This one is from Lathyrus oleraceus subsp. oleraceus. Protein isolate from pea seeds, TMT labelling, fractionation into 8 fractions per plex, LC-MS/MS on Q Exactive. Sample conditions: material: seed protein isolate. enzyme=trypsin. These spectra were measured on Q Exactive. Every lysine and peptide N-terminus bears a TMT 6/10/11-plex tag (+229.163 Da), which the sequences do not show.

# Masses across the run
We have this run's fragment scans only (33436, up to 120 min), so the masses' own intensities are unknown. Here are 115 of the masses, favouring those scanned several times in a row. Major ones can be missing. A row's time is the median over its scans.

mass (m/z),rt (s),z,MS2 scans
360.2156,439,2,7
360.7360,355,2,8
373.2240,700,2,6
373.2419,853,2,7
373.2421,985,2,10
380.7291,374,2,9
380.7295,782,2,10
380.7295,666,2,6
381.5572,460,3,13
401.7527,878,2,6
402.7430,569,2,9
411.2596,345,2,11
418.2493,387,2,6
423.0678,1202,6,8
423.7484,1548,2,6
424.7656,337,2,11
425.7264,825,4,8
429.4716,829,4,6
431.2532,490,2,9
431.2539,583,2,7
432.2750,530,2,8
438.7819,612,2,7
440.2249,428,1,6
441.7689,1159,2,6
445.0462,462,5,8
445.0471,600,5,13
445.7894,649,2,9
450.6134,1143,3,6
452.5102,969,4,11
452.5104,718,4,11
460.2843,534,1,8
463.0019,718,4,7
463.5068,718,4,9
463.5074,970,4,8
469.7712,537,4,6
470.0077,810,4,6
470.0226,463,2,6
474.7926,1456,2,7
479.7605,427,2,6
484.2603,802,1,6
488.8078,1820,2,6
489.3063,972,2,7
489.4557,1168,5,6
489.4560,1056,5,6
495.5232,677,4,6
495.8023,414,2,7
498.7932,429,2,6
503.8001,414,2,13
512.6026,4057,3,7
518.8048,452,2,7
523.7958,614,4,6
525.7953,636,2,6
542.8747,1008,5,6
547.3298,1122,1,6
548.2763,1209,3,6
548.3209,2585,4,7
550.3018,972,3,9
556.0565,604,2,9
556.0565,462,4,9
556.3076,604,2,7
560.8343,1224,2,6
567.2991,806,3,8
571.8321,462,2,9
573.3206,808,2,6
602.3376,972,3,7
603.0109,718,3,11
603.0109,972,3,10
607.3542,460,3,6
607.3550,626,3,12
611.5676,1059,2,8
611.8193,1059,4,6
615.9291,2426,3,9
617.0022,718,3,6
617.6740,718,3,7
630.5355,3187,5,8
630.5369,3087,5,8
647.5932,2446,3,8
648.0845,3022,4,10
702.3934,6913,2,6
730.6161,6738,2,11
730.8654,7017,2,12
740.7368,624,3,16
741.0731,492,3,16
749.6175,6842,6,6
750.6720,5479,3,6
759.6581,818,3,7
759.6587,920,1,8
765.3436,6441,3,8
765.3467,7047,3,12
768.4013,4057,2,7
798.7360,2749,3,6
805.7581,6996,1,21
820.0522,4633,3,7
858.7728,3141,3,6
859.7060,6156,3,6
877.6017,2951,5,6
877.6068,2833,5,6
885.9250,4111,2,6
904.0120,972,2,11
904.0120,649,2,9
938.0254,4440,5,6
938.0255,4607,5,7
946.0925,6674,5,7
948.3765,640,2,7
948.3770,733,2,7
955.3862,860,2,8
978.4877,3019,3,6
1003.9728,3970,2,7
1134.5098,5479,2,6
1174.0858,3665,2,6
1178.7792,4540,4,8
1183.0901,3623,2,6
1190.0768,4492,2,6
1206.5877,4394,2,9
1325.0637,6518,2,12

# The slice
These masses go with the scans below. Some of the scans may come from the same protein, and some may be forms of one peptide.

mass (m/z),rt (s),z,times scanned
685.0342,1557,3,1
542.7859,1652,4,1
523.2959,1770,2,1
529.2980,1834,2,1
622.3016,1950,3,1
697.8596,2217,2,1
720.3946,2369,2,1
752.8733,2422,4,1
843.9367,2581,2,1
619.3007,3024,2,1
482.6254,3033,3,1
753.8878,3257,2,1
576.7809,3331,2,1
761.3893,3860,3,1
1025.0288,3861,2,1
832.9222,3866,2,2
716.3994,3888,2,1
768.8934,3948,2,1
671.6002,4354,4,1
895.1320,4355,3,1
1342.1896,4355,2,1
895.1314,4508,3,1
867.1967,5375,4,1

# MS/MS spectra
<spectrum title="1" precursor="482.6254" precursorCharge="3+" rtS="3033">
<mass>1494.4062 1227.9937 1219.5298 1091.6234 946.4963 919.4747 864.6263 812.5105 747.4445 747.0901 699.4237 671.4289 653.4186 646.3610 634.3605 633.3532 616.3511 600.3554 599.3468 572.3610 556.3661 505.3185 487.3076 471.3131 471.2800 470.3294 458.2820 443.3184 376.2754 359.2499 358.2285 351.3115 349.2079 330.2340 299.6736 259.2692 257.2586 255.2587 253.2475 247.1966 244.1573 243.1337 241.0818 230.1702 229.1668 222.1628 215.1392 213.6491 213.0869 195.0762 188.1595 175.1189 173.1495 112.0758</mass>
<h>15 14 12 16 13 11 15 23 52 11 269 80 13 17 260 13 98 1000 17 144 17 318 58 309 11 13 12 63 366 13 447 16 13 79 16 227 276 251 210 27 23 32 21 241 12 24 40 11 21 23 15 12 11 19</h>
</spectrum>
Best match: QIEVLEEK [99%]
Source protein: Granule-bound starch synthase 1, chloroplastic/amyloplastic (Q43092)
Annotation: 215.14 (internal IE-CO); 230.17 (tag ion); 243.13 (internal IE); 244.16 (y2-H2O^2); 330.23 (a1); 358.23 (b1); 359.25 (y1-NH3); 376.28 (y1); 443.32 (a2); 471.31 (b2); 487.31 (y2-H2O); 505.32 (y2); 572.36 (a3); 600.36 (b3); 616.35 (y3-H2O); 634.36 (y3); 671.43 (a4); 699.42 (b4); 747.44 (y4); 812.51 (b5)

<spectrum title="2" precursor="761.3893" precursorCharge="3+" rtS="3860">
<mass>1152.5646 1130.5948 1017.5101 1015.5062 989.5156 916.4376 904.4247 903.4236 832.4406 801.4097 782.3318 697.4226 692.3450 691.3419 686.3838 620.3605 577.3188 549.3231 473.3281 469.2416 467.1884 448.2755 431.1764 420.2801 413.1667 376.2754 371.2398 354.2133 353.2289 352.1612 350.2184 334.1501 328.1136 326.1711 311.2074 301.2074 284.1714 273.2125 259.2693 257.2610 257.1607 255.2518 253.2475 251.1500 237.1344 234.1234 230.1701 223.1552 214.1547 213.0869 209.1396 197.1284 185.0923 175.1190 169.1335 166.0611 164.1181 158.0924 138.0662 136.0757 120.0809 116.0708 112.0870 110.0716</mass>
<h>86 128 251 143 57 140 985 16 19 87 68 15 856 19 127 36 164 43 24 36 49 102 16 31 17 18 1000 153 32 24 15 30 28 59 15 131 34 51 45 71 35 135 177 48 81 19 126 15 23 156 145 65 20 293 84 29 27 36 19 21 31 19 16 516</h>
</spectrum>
Best match: AFEDPDIIHVDDTVDPVR [99%]
Source protein: Obg-like ATPase 1 (KIW84_014590, A0A9D5BN33)
Annotation: 110.07 (Imm-H); 112.09 (Imm-R-NH3); 120.08 (Imm-F); 158.09 (y1-NH3); 169.13 (internal PV-CO); 175.12 (y1); 185.09 (internal DP-CO); 197.13 (internal PV); 209.14 (internal HV-CO); 213.09 (internal DP); 223.16 (internal IH-CO); 230.17 (tag ion); 237.13 (internal HV); 251.15 (internal IH); 257.16 (y2-NH3); 273.21 (a1); 301.21 (b1); 326.17 (internal PDI); 328.11 (internal DPD); 350.22 (internal IHV); 352.16 (internal HVD); 353.23 (y3-H2O); 354.21 (y3-NH3); 371.24 (y3); 420.28 (a2); 431.18 (internal VDDT); 448.28 (b2); 467.19 (internal HVDD); 469.24 (y4-NH3); 549.32 (a3); 577.32 (b3); 686.38 (y6); 692.35 (b4); 801.41 (y7); 904.42 (b6); 916.44 (y8); 989.52 (a7); 1015.51 (y9); 1017.51 (b7); 1130.59 (b8); 1152.56 (y10)

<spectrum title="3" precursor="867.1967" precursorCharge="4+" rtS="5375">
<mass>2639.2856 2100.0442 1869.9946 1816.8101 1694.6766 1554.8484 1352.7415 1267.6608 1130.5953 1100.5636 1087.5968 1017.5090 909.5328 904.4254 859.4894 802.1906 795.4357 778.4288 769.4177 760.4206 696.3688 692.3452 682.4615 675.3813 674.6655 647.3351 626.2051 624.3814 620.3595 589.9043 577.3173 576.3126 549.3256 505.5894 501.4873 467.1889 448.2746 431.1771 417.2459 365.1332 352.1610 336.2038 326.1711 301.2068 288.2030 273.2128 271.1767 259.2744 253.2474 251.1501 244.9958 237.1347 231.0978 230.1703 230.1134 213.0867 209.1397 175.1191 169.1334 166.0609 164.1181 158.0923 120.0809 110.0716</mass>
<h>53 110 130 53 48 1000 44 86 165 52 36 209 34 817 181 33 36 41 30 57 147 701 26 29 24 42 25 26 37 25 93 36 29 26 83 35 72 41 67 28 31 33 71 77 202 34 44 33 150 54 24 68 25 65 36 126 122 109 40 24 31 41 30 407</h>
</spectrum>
Relative to scan 2, the neutral mass is about 1183.61 Da heavier. Recurring here: scan 2's b1, b2, b3, b4, b6, b7, b8 and y1. Moved by the same mass: that scan's y3 to 1554.85 (y13 here), y6 to 1869.99 (y16 here), y8 to 2100.04 (y18 here).
Best match: AFEDPDIIHVDDTVDPVRDLDVITEELR [99%]
Source protein: Obg-like ATPase 1 (KIW84_014590, A0A9D5BN33)
Annotation: 110.07 (Imm-H); 120.08 (Imm-F); 158.09 (y1-NH3); 175.12 (y1); 209.14 (internal HV-CO); 213.09 (internal DP); 230.17 (tag ion); 231.10 (internal TE); 237.13 (internal HV); 251.15 (internal IH); 271.18 (y2-NH3); 273.21 (a1); 288.20 (y2); 301.21 (b1); 326.17 (internal PDI); 352.16 (internal HVD); 417.25 (y3); 431.18 (internal VDDT); 448.27 (b2); 467.19 (internal HVDD); 549.33 (a3); 576.31 (internal PDIIH); 577.32 (b3); 647.34 (y5); 675.38 (internal PDIIHV); 692.35 (b4); 696.37 (internal PVRDLD); 760.42 (y6); 769.42 (y13-NH3^2); 859.49 (y7); 904.43 (b6); 1017.51 (b7); 1087.60 (y9); 1130.60 (b8); 1267.66 (b9); 1554.85 (y13); 1869.99 (y16); 2100.04 (y18)

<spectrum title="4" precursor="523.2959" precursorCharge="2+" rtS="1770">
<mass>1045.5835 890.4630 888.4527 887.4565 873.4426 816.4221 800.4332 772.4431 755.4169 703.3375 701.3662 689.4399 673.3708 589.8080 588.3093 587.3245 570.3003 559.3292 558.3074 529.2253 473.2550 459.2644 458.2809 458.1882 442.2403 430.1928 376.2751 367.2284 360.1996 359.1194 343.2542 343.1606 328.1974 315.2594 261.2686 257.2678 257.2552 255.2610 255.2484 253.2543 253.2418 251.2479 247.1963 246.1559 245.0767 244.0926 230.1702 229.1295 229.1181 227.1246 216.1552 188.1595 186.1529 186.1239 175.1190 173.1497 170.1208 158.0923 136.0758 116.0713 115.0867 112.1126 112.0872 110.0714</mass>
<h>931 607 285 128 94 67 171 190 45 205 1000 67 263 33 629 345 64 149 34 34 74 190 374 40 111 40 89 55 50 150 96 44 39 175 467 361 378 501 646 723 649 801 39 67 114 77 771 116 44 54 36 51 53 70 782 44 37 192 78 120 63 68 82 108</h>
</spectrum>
Best match: IDENVAR [99%]
Source protein: non-specific serine/threonine protein kinase (KIW84_071080, A0A9D4VHW2)
Annotation: 112.09 (Imm-R-NH3); 158.09 (y1-NH3); 175.12 (y1); 229.13 (y2-NH3); 230.17 (tag ion); 246.16 (y2); 315.26 (a1); 328.20 (y3-NH3); 343.16 (internal ENV); 343.25 (b1); 359.12 (internal DEN); 442.24 (y4-NH3); 458.19 (internal DENV); 458.28 (b2); 459.26 (y4); 559.33 (a3); 570.30 (y5-H2O); 587.32 (b3); 588.31 (y5); 673.37 (a4); 701.37 (b4); 703.34 (y6); 772.44 (a5); 800.43 (b5); 1045.58 (parent)

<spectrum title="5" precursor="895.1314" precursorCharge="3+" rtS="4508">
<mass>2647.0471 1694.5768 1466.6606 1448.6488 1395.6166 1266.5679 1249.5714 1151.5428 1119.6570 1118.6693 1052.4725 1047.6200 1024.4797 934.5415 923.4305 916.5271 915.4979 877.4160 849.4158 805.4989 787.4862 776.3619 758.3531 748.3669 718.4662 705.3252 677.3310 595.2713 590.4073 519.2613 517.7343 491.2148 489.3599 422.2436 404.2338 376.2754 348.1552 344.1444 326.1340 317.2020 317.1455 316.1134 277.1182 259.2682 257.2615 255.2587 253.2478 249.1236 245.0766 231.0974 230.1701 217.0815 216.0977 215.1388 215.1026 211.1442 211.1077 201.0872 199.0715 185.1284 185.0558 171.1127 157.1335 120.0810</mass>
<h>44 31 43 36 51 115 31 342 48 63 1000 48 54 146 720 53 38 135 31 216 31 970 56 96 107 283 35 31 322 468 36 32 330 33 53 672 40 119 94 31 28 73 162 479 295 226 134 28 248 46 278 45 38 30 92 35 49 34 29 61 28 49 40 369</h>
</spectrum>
Best match: SSDGEAFEVDEAVALESQTIK [99%]
Source protein: SKP1-like protein (KIW84_024450, A0A9D4YHQ6)
Annotation: 120.08 (Imm-F); 157.13 (internal AL-CO); 171.11 (internal AV); 185.13 (internal AL); 199.07 (internal ES-H2O); 201.09 (internal EA); 215.10 (internal VD); 215.14 (internal TI); 216.10 (internal SQ); 217.08 (internal ES); 230.17 (tag ion); 245.08 (internal DE); 249.12 (internal FE-CO); 277.12 (internal FE); 316.11 (internal DEA); 317.15 (internal SQT); 317.20 (b1); 326.13 (internal EVD-H2O); 344.14 (internal EVD); 348.16 (internal EAF); 376.28 (y1); 404.23 (b2); 489.36 (y2); 491.21 (internal FEVD); 519.26 (b3); 590.41 (y3); 677.33 (a5); 705.33 (b5); 718.47 (y4); 748.37 (a6); 758.35 (b6-H2O); 776.36 (b6); 787.49 (y5-H2O); 805.50 (y5); 916.53 (y6-H2O); 923.43 (b7); 934.54 (y6); 1024.48 (a8); 1047.62 (y7); 1052.47 (b8); 1118.67 (y8); 1151.54 (b9); 1266.57 (b10); 1395.62 (b11); 1448.65 (b12-H2O); 1466.66 (b12)

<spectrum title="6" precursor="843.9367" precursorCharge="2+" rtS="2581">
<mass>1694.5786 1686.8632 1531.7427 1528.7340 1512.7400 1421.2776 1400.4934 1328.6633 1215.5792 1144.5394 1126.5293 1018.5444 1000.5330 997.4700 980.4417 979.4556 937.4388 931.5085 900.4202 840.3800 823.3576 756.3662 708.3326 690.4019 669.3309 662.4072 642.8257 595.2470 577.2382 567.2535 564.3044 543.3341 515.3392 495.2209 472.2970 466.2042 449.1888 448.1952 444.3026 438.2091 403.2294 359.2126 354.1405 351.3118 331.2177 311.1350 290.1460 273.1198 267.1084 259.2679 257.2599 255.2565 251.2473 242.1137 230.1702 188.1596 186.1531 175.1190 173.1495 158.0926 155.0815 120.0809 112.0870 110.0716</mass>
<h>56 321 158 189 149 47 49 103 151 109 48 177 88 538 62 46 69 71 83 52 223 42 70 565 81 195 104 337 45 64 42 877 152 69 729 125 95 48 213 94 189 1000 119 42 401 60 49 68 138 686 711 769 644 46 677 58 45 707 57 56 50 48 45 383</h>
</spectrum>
Best match: ELAFPGSSHEIDR [99%]
Source protein: Vicilin 47k (vc-2, D3VNE2)
Annotation: 110.07 (Imm-H); 112.09 (Imm-R-NH3); 120.08 (Imm-F); 155.08 (internal PG); 158.09 (y1-NH3); 175.12 (y1); 230.17 (tag ion); 242.11 (internal PGS); 267.11 (internal HE); 273.12 (y2-NH3); 290.15 (y2); 331.22 (a1); 354.14 (internal SHE); 359.21 (b1); 403.23 (y3); 444.30 (a2); 466.20 (internal PGSSH); 472.30 (b2); 495.22 (internal HEID); 515.34 (a3); 543.33 (b3); 595.25 (internal PGSSHE); 642.83 (b10^2); 662.41 (a4); 669.33 (y5); 690.40 (b4); 756.37 (y6); 900.42 (y8); 931.51 (b7); 979.46 (y9-H2O); 980.44 (y9-NH3); 997.47 (y9); 1000.53 (b8-H2O); 1018.54 (b8); 1126.53 (y10-H2O); 1144.54 (y10); 1215.58 (y11); 1328.66 (y12); 1512.74 (b12); 1686.86 (parent)

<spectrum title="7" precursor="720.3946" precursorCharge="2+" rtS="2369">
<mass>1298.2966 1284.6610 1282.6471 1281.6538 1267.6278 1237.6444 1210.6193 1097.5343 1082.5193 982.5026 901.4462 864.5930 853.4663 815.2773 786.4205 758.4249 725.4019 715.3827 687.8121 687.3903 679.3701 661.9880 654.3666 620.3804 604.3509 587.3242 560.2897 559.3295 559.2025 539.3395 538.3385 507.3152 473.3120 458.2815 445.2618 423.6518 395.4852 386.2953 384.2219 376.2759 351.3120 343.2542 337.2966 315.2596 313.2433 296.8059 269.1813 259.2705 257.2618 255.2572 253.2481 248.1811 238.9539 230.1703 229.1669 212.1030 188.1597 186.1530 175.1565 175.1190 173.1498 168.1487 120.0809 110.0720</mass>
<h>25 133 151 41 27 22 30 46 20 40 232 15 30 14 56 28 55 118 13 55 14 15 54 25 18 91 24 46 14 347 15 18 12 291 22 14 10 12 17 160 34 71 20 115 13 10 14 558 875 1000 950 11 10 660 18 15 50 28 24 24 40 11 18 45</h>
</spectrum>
Best match: IDEQADYK [99%]
Source protein: Subtilisin-like protease SBT1.3 (KIW84_065493, A0A9D5AAG4)
Annotation: 230.17 (tag ion); 315.26 (a1); 343.25 (b1); 376.28 (y1); 458.28 (b2); 539.34 (y2); 559.33 (a3); 587.32 (b3); 654.37 (y3); 687.39 (a4); 715.38 (b4); 725.40 (y4); 758.42 (a5); 786.42 (b5); 853.47 (y5); 901.45 (b6); 982.50 (y6); 1097.53 (y7)

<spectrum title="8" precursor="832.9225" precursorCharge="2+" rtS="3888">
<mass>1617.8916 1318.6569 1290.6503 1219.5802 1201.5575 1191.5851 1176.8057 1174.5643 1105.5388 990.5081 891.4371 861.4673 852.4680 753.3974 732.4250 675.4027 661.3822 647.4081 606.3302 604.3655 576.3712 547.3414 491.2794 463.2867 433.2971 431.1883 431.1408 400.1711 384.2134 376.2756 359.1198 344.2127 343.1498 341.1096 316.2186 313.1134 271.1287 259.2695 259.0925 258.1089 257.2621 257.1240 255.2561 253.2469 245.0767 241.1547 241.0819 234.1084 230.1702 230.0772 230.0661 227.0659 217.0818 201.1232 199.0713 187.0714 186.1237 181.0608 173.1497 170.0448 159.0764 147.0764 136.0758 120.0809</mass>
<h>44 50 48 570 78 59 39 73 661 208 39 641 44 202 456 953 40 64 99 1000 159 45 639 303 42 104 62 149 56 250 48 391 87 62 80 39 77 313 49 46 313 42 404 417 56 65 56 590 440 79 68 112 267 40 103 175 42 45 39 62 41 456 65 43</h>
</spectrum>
Best match: NFLAGEEDNVISQ [99%]
Source protein: Vicilin 47k (vc-2, D3VNE2)
Annotation: 120.08 (Imm-F); 147.08 (y1); 159.08 (internal GE-CO); 187.07 (internal GE); 201.12 (internal IS); 217.08 (y2-NH3); 227.07 (internal ED-H2O); 230.08 (internal DN); 230.17 (tag ion); 234.11 (y2); 241.08 (internal EE-H2O); 245.08 (internal ED); 258.11 (internal AGE); 259.09 (internal EE); 316.22 (a1); 341.11 (internal EDN-H2O); 344.21 (b1); 359.12 (internal EDN); 431.14 (internal GEED); 463.29 (a2); 491.28 (b2); 576.37 (a3); 604.37 (b3); 647.41 (a4); 675.40 (b4); 732.43 (b5); 861.47 (b6); 990.51 (b7); 1105.54 (b8); 1174.56 (y11); 1191.59 (a9); 1219.58 (b9); 1290.65 (a10); 1318.66 (b10)

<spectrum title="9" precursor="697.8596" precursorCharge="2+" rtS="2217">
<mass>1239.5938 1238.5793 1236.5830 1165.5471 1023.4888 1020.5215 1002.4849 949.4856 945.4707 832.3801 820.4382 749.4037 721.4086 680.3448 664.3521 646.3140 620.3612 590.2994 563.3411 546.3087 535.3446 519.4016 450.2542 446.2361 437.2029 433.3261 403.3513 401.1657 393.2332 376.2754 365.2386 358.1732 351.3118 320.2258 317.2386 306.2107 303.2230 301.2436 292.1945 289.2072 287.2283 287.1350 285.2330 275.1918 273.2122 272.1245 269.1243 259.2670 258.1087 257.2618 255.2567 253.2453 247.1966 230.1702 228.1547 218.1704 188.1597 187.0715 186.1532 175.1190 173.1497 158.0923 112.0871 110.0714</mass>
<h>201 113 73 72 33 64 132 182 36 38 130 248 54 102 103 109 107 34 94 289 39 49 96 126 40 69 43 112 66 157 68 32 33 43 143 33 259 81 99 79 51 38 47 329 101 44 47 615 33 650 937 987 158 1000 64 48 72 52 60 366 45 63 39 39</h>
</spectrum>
Best match: YGLGEAEAAER [99%]
Source protein: 3-isopropylmalate dehydrogenase (KIW84_058357, A0A9D5AM99)
Annotation: 112.09 (Imm-R-NH3); 158.09 (y1-NH3); 175.12 (y1); 230.17 (tag ion); 258.11 (internal GEA); 272.12 (internal AEA); 287.14 (y2-NH3); 358.17 (y3-NH3); 365.24 (a1); 393.23 (b1); 401.17 (internal EAEA); 446.24 (y4); 450.25 (b2); 535.34 (a3); 563.34 (b3); 620.36 (b4); 646.31 (y6); 721.41 (a5); 749.40 (b5); 820.44 (b6); 832.38 (y8); 945.47 (y9); 949.49 (b7); 1002.48 (y10); 1020.52 (b8)

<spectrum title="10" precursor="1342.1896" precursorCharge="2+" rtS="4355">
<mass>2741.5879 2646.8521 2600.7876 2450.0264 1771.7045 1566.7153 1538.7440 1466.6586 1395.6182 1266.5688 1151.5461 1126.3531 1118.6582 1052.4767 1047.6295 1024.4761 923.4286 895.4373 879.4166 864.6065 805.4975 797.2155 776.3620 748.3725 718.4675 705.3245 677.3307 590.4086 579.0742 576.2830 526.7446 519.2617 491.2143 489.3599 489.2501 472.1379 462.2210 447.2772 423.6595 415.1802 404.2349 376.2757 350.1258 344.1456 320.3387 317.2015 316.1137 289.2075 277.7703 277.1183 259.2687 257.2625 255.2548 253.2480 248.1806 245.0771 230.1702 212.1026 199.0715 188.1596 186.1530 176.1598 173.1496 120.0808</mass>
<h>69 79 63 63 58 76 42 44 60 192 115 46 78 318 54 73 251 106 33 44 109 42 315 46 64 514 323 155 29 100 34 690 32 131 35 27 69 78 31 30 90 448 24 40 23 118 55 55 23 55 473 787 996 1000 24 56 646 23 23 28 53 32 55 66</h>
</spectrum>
Same neutral mass as scan 5, in a different charge state, but 3 min earlier. The peaks in common include scan 5's b12, y1, y2, y3, y4, y5, y7 and y8.
Best match: SSDGEAFEVDEAVALESQTIK [99%]
Source protein: SKP1-like protein (KIW84_024450, A0A9D4YHQ6)
Annotation: 120.08 (Imm-F); 230.17 (tag ion); 245.08 (internal DE); 277.12 (internal FE); 289.21 (a1); 316.11 (internal DEA); 317.20 (b1); 344.15 (internal EVD); 376.28 (y1); 404.23 (b2); 415.18 (internal VDEA); 489.36 (y2); 491.21 (internal FEVD); 519.26 (b3); 576.28 (b4); 590.41 (y3); 677.33 (a5); 705.32 (b5); 718.47 (y4); 748.37 (a6); 776.36 (b6); 805.50 (y5); 895.44 (a7); 923.43 (b7); 1024.48 (a8); 1047.63 (y7); 1052.48 (b8); 1118.66 (y8); 1151.55 (b9); 1266.57 (b10); 1395.62 (b11); 1466.66 (b12)

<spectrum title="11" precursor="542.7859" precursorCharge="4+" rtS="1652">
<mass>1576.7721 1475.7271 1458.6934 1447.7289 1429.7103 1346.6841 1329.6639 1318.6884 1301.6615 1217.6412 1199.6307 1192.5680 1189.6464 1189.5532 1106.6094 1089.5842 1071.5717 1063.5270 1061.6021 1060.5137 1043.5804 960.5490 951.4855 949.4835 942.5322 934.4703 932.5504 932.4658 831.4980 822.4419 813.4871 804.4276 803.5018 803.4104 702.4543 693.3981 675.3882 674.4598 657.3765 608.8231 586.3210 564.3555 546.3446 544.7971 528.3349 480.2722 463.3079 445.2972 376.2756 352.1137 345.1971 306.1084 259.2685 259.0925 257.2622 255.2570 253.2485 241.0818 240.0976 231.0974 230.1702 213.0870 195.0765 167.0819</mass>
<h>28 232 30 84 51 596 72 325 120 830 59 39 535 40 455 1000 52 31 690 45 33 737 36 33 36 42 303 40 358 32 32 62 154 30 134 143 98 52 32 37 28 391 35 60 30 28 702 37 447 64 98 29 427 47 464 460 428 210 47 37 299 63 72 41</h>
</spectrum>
Best match: DKEEEQEEETSK [99%]
Source protein: Vicilin 47k (vc-2, D3VNE2)
Annotation: 213.09 (internal ET-H2O); 230.17 (tag ion); 231.10 (internal ET); 241.08 (internal EE-H2O); 259.09 (internal EE); 345.20 (b1); 376.28 (y1); 445.30 (y2-H2O); 463.31 (y2); 546.34 (y3-H2O); 564.36 (y3); 674.46 (a2); 675.39 (y4-H2O); 693.40 (y4); 702.45 (b2); 803.50 (a3); 804.43 (y5-H2O); 813.49 (b3-H2O); 822.44 (y5); 831.50 (b3); 932.55 (a4); 942.53 (b4-H2O); 951.49 (y6); 960.55 (b4); 1071.57 (b5-H2O); 1089.58 (b5); 1189.65 (a6); 1199.63 (b6-H2O); 1217.64 (b6); 1318.69 (a7); 1329.66 (b7-NH3); 1346.68 (b7); 1447.73 (a8); 1458.69 (b8-NH3); 1475.73 (b8)

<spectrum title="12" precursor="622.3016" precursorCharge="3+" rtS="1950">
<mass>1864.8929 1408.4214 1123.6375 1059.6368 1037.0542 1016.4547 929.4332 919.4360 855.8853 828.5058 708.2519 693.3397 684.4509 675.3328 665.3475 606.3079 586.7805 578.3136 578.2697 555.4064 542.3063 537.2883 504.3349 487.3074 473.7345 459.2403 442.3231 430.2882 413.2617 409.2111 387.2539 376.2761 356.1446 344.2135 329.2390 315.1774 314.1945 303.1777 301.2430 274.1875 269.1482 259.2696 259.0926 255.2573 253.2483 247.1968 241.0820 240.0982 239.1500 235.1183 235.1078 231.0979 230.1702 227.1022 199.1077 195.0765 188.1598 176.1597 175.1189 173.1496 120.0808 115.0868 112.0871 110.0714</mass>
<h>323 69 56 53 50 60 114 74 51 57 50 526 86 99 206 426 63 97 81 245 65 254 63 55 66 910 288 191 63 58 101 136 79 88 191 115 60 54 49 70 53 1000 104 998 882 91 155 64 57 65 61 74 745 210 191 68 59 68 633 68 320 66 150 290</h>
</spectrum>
Best match: NDFSPEEEEEVRR [99%]
Source protein: SKP1-like protein (KIW84_024450, A0A9D4YHQ6)
Annotation: 112.09 (Imm-R-NH3); 120.08 (Imm-F); 175.12 (y1); 230.17 (tag ion); 314.19 (y2-NH3); 344.21 (b1); 356.14 (internal PEE); 409.21 (y6^2); 413.26 (y3-NH3); 430.29 (y3); 459.24 (b2); 473.73 (y7^2); 542.31 (y4-NH3); 578.27 (y9-NH3^2); 578.31 (a3); 586.78 (y9^2); 606.31 (b3); 665.35 (a4); 675.33 (b4-H2O); 693.34 (b4); 919.44 (b6); 929.43 (y7-NH3); 1864.89 (parent)

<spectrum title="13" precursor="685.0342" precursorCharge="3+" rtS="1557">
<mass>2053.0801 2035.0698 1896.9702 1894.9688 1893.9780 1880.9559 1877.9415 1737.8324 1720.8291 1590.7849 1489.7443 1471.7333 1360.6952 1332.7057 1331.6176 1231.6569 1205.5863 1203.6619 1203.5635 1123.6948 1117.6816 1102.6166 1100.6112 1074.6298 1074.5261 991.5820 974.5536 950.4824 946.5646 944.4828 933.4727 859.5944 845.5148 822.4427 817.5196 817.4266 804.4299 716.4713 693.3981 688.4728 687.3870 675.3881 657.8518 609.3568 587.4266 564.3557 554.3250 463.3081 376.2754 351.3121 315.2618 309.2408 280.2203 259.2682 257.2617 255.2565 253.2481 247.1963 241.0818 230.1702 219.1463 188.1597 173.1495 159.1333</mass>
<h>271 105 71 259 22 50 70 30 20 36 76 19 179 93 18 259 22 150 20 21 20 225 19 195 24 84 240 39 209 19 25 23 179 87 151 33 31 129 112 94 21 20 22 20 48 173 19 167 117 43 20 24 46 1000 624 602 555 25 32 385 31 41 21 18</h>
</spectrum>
Compared with scan 11, the neutral mass is about 115.03 Da lighter. Recurring here: scan 11's y1, y2, y3, y4 and y5. Moved by the same mass: scan 11's b2 to 587.43 (b1 here), b3 to 716.47 (b2 here), b4 to 845.51 (b3 here), b5 to 974.55 (b4 here), b6 to 1102.62 (b5 here).
Best match: KEEEQEEETSK [99%]
Source protein: Vicilin 47k (vc-2, D3VNE2)
Annotation: 230.17 (tag ion); 376.28 (y1); 463.31 (y2); 564.36 (y3); 587.43 (b1); 675.39 (y4-H2O); 688.47 (a2); 693.40 (y4); 716.47 (b2); 804.43 (y5-H2O); 817.52 (a3); 822.44 (y5); 845.51 (b3); 933.47 (y6-H2O); 946.56 (a4); 974.55 (b4); 1102.62 (b5); 1203.66 (a6); 1231.66 (b6); 1332.71 (a7); 1360.70 (b7); 1471.73 (b8-H2O); 1489.74 (b8); 1590.78 (b9); 2053.08 (parent)

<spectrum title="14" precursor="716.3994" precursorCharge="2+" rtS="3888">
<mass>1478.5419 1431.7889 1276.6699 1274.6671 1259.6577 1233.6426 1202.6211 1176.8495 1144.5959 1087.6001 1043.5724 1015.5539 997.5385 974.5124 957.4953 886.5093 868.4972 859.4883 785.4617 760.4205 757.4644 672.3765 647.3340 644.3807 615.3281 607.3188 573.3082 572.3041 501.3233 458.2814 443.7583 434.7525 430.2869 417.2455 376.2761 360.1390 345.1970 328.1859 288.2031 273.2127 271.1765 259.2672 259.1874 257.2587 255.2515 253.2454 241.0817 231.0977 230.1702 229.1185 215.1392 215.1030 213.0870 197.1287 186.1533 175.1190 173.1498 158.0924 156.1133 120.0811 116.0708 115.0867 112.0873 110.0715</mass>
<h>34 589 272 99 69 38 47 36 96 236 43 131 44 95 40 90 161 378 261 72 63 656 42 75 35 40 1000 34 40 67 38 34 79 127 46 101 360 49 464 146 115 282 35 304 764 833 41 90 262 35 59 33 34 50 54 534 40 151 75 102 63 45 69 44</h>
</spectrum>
Relative to scan 3, the neutral mass is about 2033.97 Da lighter. Recurring here: that scan's y1, y2, y3, y5, y6, y7 and y9.
Best match: DLDVITEELR [99%]
Source protein: Obg-like ATPase 1 (KIW84_014590, A0A9D5BN33)
Annotation: 112.09 (Imm-R-NH3); 158.09 (y1-NH3); 175.12 (y1); 197.13 (internal IT-H2O); 213.09 (internal TE-H2O); 215.10 (internal DV); 215.14 (internal IT); 229.12 (internal LD); 230.17 (tag ion); 231.10 (internal TE); 271.18 (y2-NH3); 288.20 (y2); 328.19 (internal LDV); 345.20 (b1); 360.14 (internal TEE); 417.25 (y3); 430.29 (a2); 458.28 (b2); 573.31 (b3); 644.38 (a4); 647.33 (y5); 672.38 (b4); 757.46 (a5); 760.42 (y6); 785.46 (b5); 859.49 (y7); 868.50 (b6-H2O); 886.51 (b6); 957.50 (y8-NH3); 974.51 (y8); 997.54 (b7-H2O); 1015.55 (b7); 1087.60 (y9); 1144.60 (b8); 1431.79 (parent)

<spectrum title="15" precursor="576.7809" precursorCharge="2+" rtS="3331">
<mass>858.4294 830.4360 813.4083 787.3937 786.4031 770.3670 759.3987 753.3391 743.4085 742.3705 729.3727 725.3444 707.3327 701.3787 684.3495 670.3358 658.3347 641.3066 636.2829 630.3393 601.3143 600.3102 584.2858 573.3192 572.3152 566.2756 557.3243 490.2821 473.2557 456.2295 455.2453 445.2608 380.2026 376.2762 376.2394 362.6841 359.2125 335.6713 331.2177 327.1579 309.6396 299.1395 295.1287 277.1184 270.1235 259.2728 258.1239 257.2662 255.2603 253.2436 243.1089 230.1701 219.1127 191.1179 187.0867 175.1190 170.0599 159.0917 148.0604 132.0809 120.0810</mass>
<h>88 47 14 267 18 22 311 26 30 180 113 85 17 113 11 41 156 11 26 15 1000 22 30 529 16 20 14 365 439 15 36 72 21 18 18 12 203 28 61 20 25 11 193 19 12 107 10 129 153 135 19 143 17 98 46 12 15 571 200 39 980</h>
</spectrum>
Best match: ENQWAFE [95%]
Source protein: SKP1-like protein (KIW84_024450, A0A9D4YHQ6)
Annotation: 120.08 (Imm-F); 148.06 (y1); 159.09 (Imm-W); 191.12 (internal AF-CO); 219.11 (internal AF); 230.17 (tag ion); 243.11 (internal NQ); 258.12 (internal WA); 277.12 (y2-H2O); 295.13 (y2); 331.22 (a1); 359.21 (b1); 445.26 (a2); 455.25 (b2-H2O); 456.23 (b2-NH3); 473.26 (b2); 573.32 (a3); 584.29 (b3-NH3); 601.31 (b3); 759.40 (a4); 770.37 (b4-NH3); 787.39 (b4); 830.44 (a5); 858.43 (b5)

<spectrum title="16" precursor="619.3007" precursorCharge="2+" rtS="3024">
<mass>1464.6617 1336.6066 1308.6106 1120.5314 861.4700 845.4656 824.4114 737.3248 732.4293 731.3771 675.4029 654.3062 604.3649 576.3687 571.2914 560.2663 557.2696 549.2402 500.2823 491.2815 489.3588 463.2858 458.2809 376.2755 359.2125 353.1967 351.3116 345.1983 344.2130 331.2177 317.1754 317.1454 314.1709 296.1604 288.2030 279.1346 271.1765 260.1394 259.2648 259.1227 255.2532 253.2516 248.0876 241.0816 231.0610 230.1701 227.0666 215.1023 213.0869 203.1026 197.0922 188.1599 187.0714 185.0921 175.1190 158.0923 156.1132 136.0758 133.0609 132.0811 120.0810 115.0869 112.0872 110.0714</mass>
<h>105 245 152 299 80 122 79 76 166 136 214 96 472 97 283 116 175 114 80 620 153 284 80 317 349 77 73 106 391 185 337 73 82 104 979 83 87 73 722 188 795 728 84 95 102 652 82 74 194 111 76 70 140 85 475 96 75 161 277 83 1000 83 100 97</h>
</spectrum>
Against scan 8, this peptide measures about 427.24 Da lighter. Recurring here: scan 8's b1, b2, b3, b4, b5 and b6.
Best match: NFLAGEEDN [99%]
Source protein: Vicilin 47k (vc-2, D3VNE2)
Annotation: 120.08 (Imm-F); 133.06 (y1); 230.17 (tag ion); 231.06 (y2-NH3); 248.09 (y2); 344.21 (b1); 463.29 (a2); 491.28 (b2); 576.37 (a3); 604.36 (b3); 675.40 (b4); 732.43 (b5); 861.47 (b6)

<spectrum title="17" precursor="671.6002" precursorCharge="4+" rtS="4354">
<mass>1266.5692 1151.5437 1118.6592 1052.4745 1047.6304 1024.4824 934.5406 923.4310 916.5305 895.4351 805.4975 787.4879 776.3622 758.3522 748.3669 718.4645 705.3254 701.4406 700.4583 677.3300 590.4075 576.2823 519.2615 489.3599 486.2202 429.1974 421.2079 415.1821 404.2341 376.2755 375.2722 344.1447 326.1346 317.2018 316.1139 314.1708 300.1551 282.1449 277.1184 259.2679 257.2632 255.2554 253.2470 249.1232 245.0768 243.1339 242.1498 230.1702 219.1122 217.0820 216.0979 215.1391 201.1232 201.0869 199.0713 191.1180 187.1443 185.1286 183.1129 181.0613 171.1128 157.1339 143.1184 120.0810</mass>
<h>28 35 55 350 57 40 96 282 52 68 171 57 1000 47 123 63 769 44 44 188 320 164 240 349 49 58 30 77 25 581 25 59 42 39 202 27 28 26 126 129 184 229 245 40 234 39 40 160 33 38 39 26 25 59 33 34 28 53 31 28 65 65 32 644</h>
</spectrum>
The same neutral mass as scan 5, at another charge, but 3 min earlier. Shared peaks include scan 5's y1, y2, y3, y4, y5, y6, y7 and y8.
Best match: SSDGEAFEVDEAVALESQTIK [99%]
Source protein: SKP1-like protein (KIW84_024450, A0A9D4YHQ6)
Annotation: 120.08 (Imm-F); 143.12 (internal AV-CO); 157.13 (internal AL-CO); 171.11 (internal AV); 185.13 (internal AL); 187.14 (internal TI-CO); 191.12 (internal AF-CO); 199.07 (internal ES-H2O); 201.09 (internal EA); 215.14 (internal TI); 216.10 (internal SQ); 217.08 (internal ES); 219.11 (internal AF); 230.17 (tag ion); 242.15 (internal AVA); 243.13 (internal LE); 245.08 (internal DE); 249.12 (internal FE-CO); 277.12 (internal FE); 282.14 (internal EAV-H2O); 300.16 (internal EAV); 314.17 (internal ALE); 316.11 (internal DEA); 317.20 (b1); 326.13 (internal EVD-H2O); 344.14 (internal EVD); 376.28 (y1); 404.23 (b2); 415.18 (internal VDEA); 489.36 (y2); 519.26 (b3); 576.28 (b4); 590.41 (y3); 677.33 (a5); 700.46 (y4-H2O); 701.44 (y4-NH3); 705.33 (b5); 718.46 (y4); 748.37 (a6); 758.35 (b6-H2O); 776.36 (b6); 787.49 (y5-H2O); 805.50 (y5); 895.44 (a7); 916.53 (y6-H2O); 923.43 (b7); 934.54 (y6); 1024.48 (a8); 1047.63 (y7); 1052.47 (b8); 1118.66 (y8); 1151.54 (b9); 1266.57 (b10)

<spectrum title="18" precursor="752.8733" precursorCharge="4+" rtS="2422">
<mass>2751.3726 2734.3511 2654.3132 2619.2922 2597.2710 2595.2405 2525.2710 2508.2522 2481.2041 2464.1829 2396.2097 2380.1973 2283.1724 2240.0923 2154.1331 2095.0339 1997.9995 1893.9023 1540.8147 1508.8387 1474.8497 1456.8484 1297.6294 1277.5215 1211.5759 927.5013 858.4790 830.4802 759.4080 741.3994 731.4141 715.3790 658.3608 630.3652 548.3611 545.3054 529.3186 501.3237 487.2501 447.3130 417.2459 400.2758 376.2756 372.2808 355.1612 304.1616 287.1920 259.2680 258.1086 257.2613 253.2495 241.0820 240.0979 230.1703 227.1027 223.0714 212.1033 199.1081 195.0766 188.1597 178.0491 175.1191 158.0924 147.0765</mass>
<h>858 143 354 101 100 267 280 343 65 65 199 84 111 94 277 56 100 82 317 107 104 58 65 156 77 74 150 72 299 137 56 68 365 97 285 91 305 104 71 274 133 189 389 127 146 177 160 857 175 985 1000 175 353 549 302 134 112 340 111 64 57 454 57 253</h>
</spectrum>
Best match: no reliable match

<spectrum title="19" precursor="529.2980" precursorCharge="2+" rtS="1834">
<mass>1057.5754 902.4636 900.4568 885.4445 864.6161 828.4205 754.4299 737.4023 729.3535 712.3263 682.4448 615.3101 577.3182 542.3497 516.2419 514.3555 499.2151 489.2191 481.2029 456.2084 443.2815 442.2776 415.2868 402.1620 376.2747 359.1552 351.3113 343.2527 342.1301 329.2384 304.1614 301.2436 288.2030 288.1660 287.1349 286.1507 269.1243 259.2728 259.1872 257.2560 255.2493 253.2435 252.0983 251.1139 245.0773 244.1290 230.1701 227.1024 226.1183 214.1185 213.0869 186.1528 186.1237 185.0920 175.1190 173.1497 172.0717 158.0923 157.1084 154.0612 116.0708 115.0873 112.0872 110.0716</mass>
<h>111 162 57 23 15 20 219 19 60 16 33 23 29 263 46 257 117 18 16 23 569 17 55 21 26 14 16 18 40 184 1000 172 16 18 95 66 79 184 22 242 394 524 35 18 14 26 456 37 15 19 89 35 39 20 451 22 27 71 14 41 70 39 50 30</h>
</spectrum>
Best match: VNVPDER [99%]
Source protein: Obg-like ATPase 1 (KIW84_014590, A0A9D5BN33)
Annotation: 112.09 (Imm-R-NH3); 157.11 (y1-H2O); 158.09 (y1-NH3); 175.12 (y1); 185.09 (internal PD-CO); 186.12 (internal NV-CO); 213.09 (internal PD); 214.12 (internal NV); 230.17 (tag ion); 245.08 (internal DE); 286.15 (y2-H2O); 287.13 (y2-NH3); 301.24 (a1); 304.16 (y2); 329.24 (b1); 342.13 (internal PDE); 402.16 (y3-NH3); 415.29 (a2); 443.28 (b2); 499.22 (y4-NH3); 514.36 (a3); 516.24 (y4); 542.35 (b3); 615.31 (y5); 712.33 (y6-NH3); 729.35 (y6); 737.40 (b5-NH3); 754.43 (b5)

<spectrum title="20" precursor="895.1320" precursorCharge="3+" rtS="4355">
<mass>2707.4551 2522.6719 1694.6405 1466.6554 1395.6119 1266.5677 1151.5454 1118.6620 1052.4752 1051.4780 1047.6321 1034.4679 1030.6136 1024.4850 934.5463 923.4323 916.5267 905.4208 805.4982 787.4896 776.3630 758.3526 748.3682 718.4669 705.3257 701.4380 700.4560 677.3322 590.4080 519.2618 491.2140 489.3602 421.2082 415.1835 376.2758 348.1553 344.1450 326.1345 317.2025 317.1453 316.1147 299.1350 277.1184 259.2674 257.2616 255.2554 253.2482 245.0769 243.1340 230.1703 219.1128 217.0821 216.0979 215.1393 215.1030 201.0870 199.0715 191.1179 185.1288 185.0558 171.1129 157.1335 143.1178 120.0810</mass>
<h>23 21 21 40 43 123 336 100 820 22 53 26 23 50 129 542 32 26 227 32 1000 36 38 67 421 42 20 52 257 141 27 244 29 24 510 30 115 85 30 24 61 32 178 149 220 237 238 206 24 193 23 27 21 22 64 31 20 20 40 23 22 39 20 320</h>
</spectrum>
The same precursor as scan 5, but 3 min earlier. Shared peaks include scan 5's y1, y2, y3, y4, y5, y6, y7 and y8.
Best match: SSDGEAFEVDEAVALESQTIK [99%]
Source protein: SKP1-like protein (KIW84_024450, A0A9D4YHQ6)
Annotation: 120.08 (Imm-F); 143.12 (internal AV-CO); 157.13 (internal AL-CO); 171.11 (internal AV); 185.13 (internal AL); 191.12 (internal AF-CO); 199.07 (internal ES-H2O); 201.09 (internal EA); 215.10 (internal VD); 215.14 (internal TI); 216.10 (internal SQ); 217.08 (internal ES); 219.11 (internal AF); 230.17 (tag ion); 243.13 (internal LE); 245.08 (internal DE); 277.12 (internal FE); 299.14 (internal SQT-H2O); 316.11 (internal DEA); 317.15 (internal SQT); 317.20 (b1); 326.13 (internal EVD-H2O); 344.15 (internal EVD); 348.16 (internal EAF); 376.28 (y1); 415.18 (internal VDEA); 489.36 (y2); 491.21 (internal FEVD); 519.26 (b3); 590.41 (y3); 677.33 (a5); 700.46 (y4-H2O); 701.44 (y4-NH3); 705.33 (b5); 718.47 (y4); 748.37 (a6); 758.35 (b6-H2O); 776.36 (b6); 787.49 (y5-H2O); 805.50 (y5); 905.42 (b7-H2O); 916.53 (y6-H2O); 923.43 (b7); 934.55 (y6); 1024.49 (a8); 1034.47 (b8-H2O); 1047.63 (y7); 1052.48 (b8); 1118.66 (y8); 1151.55 (b9); 1266.57 (b10); 1395.61 (b11); 1466.66 (b12)

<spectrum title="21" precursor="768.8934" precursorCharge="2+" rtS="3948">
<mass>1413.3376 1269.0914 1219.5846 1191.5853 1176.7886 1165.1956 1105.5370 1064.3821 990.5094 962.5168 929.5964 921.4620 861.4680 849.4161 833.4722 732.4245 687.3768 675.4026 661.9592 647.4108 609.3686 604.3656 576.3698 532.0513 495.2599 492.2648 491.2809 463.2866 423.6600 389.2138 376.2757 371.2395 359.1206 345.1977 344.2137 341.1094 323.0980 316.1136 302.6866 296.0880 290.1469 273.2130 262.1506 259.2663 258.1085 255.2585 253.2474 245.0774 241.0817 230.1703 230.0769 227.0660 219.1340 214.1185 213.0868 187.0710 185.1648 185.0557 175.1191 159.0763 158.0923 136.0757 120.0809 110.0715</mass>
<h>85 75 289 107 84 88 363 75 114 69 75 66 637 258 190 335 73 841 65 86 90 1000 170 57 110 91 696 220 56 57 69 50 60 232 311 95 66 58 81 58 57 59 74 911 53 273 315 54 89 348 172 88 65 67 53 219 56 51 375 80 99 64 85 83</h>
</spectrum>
Against scan 8, the neutral mass is about 128.06 Da lighter. Recurring here: that scan's b2, b3, b4, b5, b6, b7, b8 and b9.
Best match: NFLAGEEDNVIS [99%]
Source protein: Vicilin 47k (vc-2, D3VNE2)
Annotation: 120.08 (Imm-F); 159.08 (internal GE-CO); 187.07 (internal GE); 214.12 (internal NV); 219.13 (y2); 227.07 (internal ED-H2O); 230.08 (internal DN); 230.17 (tag ion); 245.08 (internal ED); 258.11 (internal AGE); 316.11 (internal GEE); 341.11 (internal EDN-H2O); 344.21 (b1); 359.12 (internal EDN); 463.29 (a2); 491.28 (b2); 576.37 (a3); 604.37 (b3); 647.41 (a4); 675.40 (b4); 732.42 (b5); 833.47 (a6); 861.47 (b6); 962.52 (a7); 990.51 (b7); 1105.54 (b8); 1191.59 (a9); 1219.58 (b9)

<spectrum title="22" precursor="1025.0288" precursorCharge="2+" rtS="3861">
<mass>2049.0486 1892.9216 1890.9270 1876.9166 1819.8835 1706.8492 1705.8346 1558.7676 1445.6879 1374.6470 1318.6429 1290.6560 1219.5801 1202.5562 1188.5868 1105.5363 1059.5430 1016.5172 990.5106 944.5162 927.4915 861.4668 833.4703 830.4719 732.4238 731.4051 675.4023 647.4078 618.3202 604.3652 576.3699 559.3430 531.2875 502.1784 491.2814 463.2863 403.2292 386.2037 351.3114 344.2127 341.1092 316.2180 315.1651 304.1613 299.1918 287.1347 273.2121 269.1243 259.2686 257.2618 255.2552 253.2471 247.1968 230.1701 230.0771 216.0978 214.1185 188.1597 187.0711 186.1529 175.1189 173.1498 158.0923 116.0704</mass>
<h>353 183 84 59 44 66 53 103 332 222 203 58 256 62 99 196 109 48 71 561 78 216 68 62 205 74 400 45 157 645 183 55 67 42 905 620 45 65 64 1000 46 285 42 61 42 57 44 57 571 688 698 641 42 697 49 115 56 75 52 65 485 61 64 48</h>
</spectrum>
Against scan 8, this peptide measures about 384.21 Da heavier. The peaks in common include scan 8's b3, b4, b5, b6, b7, b8, b9 and b10. Shifted by that mass: that scan's y1 to 531.29 (y4 here), y2 to 618.32 (y5 here), y11 to 1558.77 (y14 here).
Best match: NFLAGEEDNVISQVER [99%]
Source protein: Vicilin 47k (vc-2, D3VNE2) (or a close relative)
Annotation: 158.09 (y1-NH3); 175.12 (y1); 187.07 (internal GE); 214.12 (internal NV); 216.10 (internal SQ); 230.08 (internal DN); 230.17 (tag ion); 287.13 (y2-NH3); 304.16 (y2); 315.17 (internal SQV); 316.22 (a1); 344.21 (b1); 386.20 (y3-NH3); 403.23 (y3); 463.29 (a2); 491.28 (b2); 531.29 (y4); 576.37 (a3); 604.37 (b3); 618.32 (y5); 647.41 (a4); 675.40 (b4); 731.41 (y6); 732.42 (b5); 830.47 (y7); 833.47 (a6); 861.47 (b6); 927.49 (y8-NH3); 944.52 (y8); 990.51 (b7); 1016.52 (parent-NH3^2); 1059.54 (y9); 1105.54 (b8); 1188.59 (y10); 1202.56 (b9-NH3); 1219.58 (b9); 1290.66 (a10); 1318.64 (b10); 1374.65 (y12); 1445.69 (y13); 1558.77 (y14); 1705.83 (y15); 1706.85 (y15 isotope); 2049.05 (parent)

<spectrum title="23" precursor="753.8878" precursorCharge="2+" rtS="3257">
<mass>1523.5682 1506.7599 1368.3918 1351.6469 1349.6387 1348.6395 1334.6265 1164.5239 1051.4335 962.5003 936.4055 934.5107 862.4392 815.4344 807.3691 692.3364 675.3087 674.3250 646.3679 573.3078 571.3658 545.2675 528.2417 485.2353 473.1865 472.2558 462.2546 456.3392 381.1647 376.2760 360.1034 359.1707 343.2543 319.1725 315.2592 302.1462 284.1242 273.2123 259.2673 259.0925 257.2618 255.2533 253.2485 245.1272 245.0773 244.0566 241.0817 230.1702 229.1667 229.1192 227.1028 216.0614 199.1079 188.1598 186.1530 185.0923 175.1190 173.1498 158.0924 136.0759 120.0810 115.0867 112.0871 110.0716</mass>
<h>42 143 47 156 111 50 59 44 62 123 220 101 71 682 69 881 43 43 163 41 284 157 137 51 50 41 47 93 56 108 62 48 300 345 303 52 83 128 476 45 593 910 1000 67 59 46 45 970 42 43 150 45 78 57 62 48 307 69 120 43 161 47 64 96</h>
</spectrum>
Best match: ILDEDFPEGSR [99%]
Source protein: GS catalytic domain-containing protein (KIW84_062061, A0A9D4W628)
Annotation: 112.09 (Imm-R-NH3); 120.08 (Imm-F); 158.09 (y1-NH3); 175.12 (y1); 199.11 (internal PE-CO); 227.10 (internal PE); 229.12 (internal LD); 230.17 (tag ion); 245.08 (internal DE); 245.13 (y2-NH3); 284.12 (internal PEG); 302.15 (y3-NH3); 315.26 (a1); 319.17 (y3); 343.25 (b1); 360.10 (internal DED); 456.34 (b2); 473.19 (internal LDED); 528.24 (y5-NH3); 545.27 (y5); 571.37 (b3); 674.33 (y6-H2O); 675.31 (y6-NH3); 692.34 (y6); 807.37 (y7); 815.43 (b5); 934.51 (a6); 936.41 (y8); 962.50 (b6); 1051.43 (y9); 1164.52 (y10); 1506.76 (parent)

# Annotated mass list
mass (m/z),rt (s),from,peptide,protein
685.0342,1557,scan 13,KEEEQEEETSK,vc-2
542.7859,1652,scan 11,DKEEEQEEETSK,vc-2
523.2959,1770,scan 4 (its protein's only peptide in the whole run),IDENVAR,non-specific serine/threonine protein kinase (A0A9D4VHW2) (rests on one peptide)
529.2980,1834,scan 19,VNVPDER,Obg-like ATPase 1 (A0A9D5BN33)
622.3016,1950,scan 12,NDFSPEEEEEVRR,SKP1-like protein (A0A9D4YHQ6)
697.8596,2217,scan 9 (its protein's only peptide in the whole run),YGLGEAEAAER,3-isopropylmalate dehydrogenase (A0A9D5AM99) (rests on one peptide)
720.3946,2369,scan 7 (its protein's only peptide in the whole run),IDEQADYK,Subtilisin-like protease SBT1.3 (A0A9D5AAG4) (rests on one peptide)
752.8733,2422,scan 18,unknown,-
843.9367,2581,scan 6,ELAFPGSSHEIDR,vc-2
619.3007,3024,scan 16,NFLAGEEDN,vc-2
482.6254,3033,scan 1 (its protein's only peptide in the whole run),QIEVLEEK,"Granule-bound starch synthase 1, chloroplastic/amyloplastic (Q43092) (rests on one peptide)"
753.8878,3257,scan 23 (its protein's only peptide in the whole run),ILDEDFPEGSR,GS catalytic domain-containing protein (A0A9D4W628) (rests on one peptide)
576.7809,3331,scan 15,ENQWAFE,SKP1-like protein (A0A9D4YHQ6)
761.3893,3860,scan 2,AFEDPDIIHVDDTVDPVR,Obg-like ATPase 1 (A0A9D5BN33)
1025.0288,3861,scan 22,NFLAGEEDNVISQVER,vc-2 (or a close relative)
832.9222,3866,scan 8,NFLAGEEDNVISQ,vc-2
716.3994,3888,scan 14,DLDVITEELR,Obg-like ATPase 1 (A0A9D5BN33)
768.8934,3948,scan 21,NFLAGEEDNVIS,vc-2
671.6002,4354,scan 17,SSDGEAFEVDEAVALESQTIK,SKP1-like protein (A0A9D4YHQ6)
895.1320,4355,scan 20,SSDGEAFEVDEAVALESQTIK,SKP1-like protein (A0A9D4YHQ6)
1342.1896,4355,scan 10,SSDGEAFEVDEAVALESQTIK,SKP1-like protein (A0A9D4YHQ6)
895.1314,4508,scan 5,SSDGEAFEVDEAVALESQTIK,SKP1-like protein (A0A9D4YHQ6)
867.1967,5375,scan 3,AFEDPDIIHVDDTVDPVRDLDVITEELR,Obg-like ATPase 1 (A0A9D5BN33)

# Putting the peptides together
- Scans 2, 3, 14 and 19: 4 peptides of Obg-like ATPase 1 (KIW84_014590, A0A9D5BN33). These scans cover residues 66-72 and 128-155 of its 394 residues.
- Scans 5, 10, 12, 15, 17 and 20: 3 peptides of SKP1-like protein (KIW84_024450, A0A9D4YHQ6). These scans cover residues 11-31 and 136-155 of its 155 residues.
- Scans 6, 8, 11, 13, 16, 21 and 22: 7 peptides of Vicilin 47k (vc-2, D3VNE2). These scans cover residues 331-342, 388-403 and 407-419 of its 438 residues. 1 of the peptides could also come from a close relative.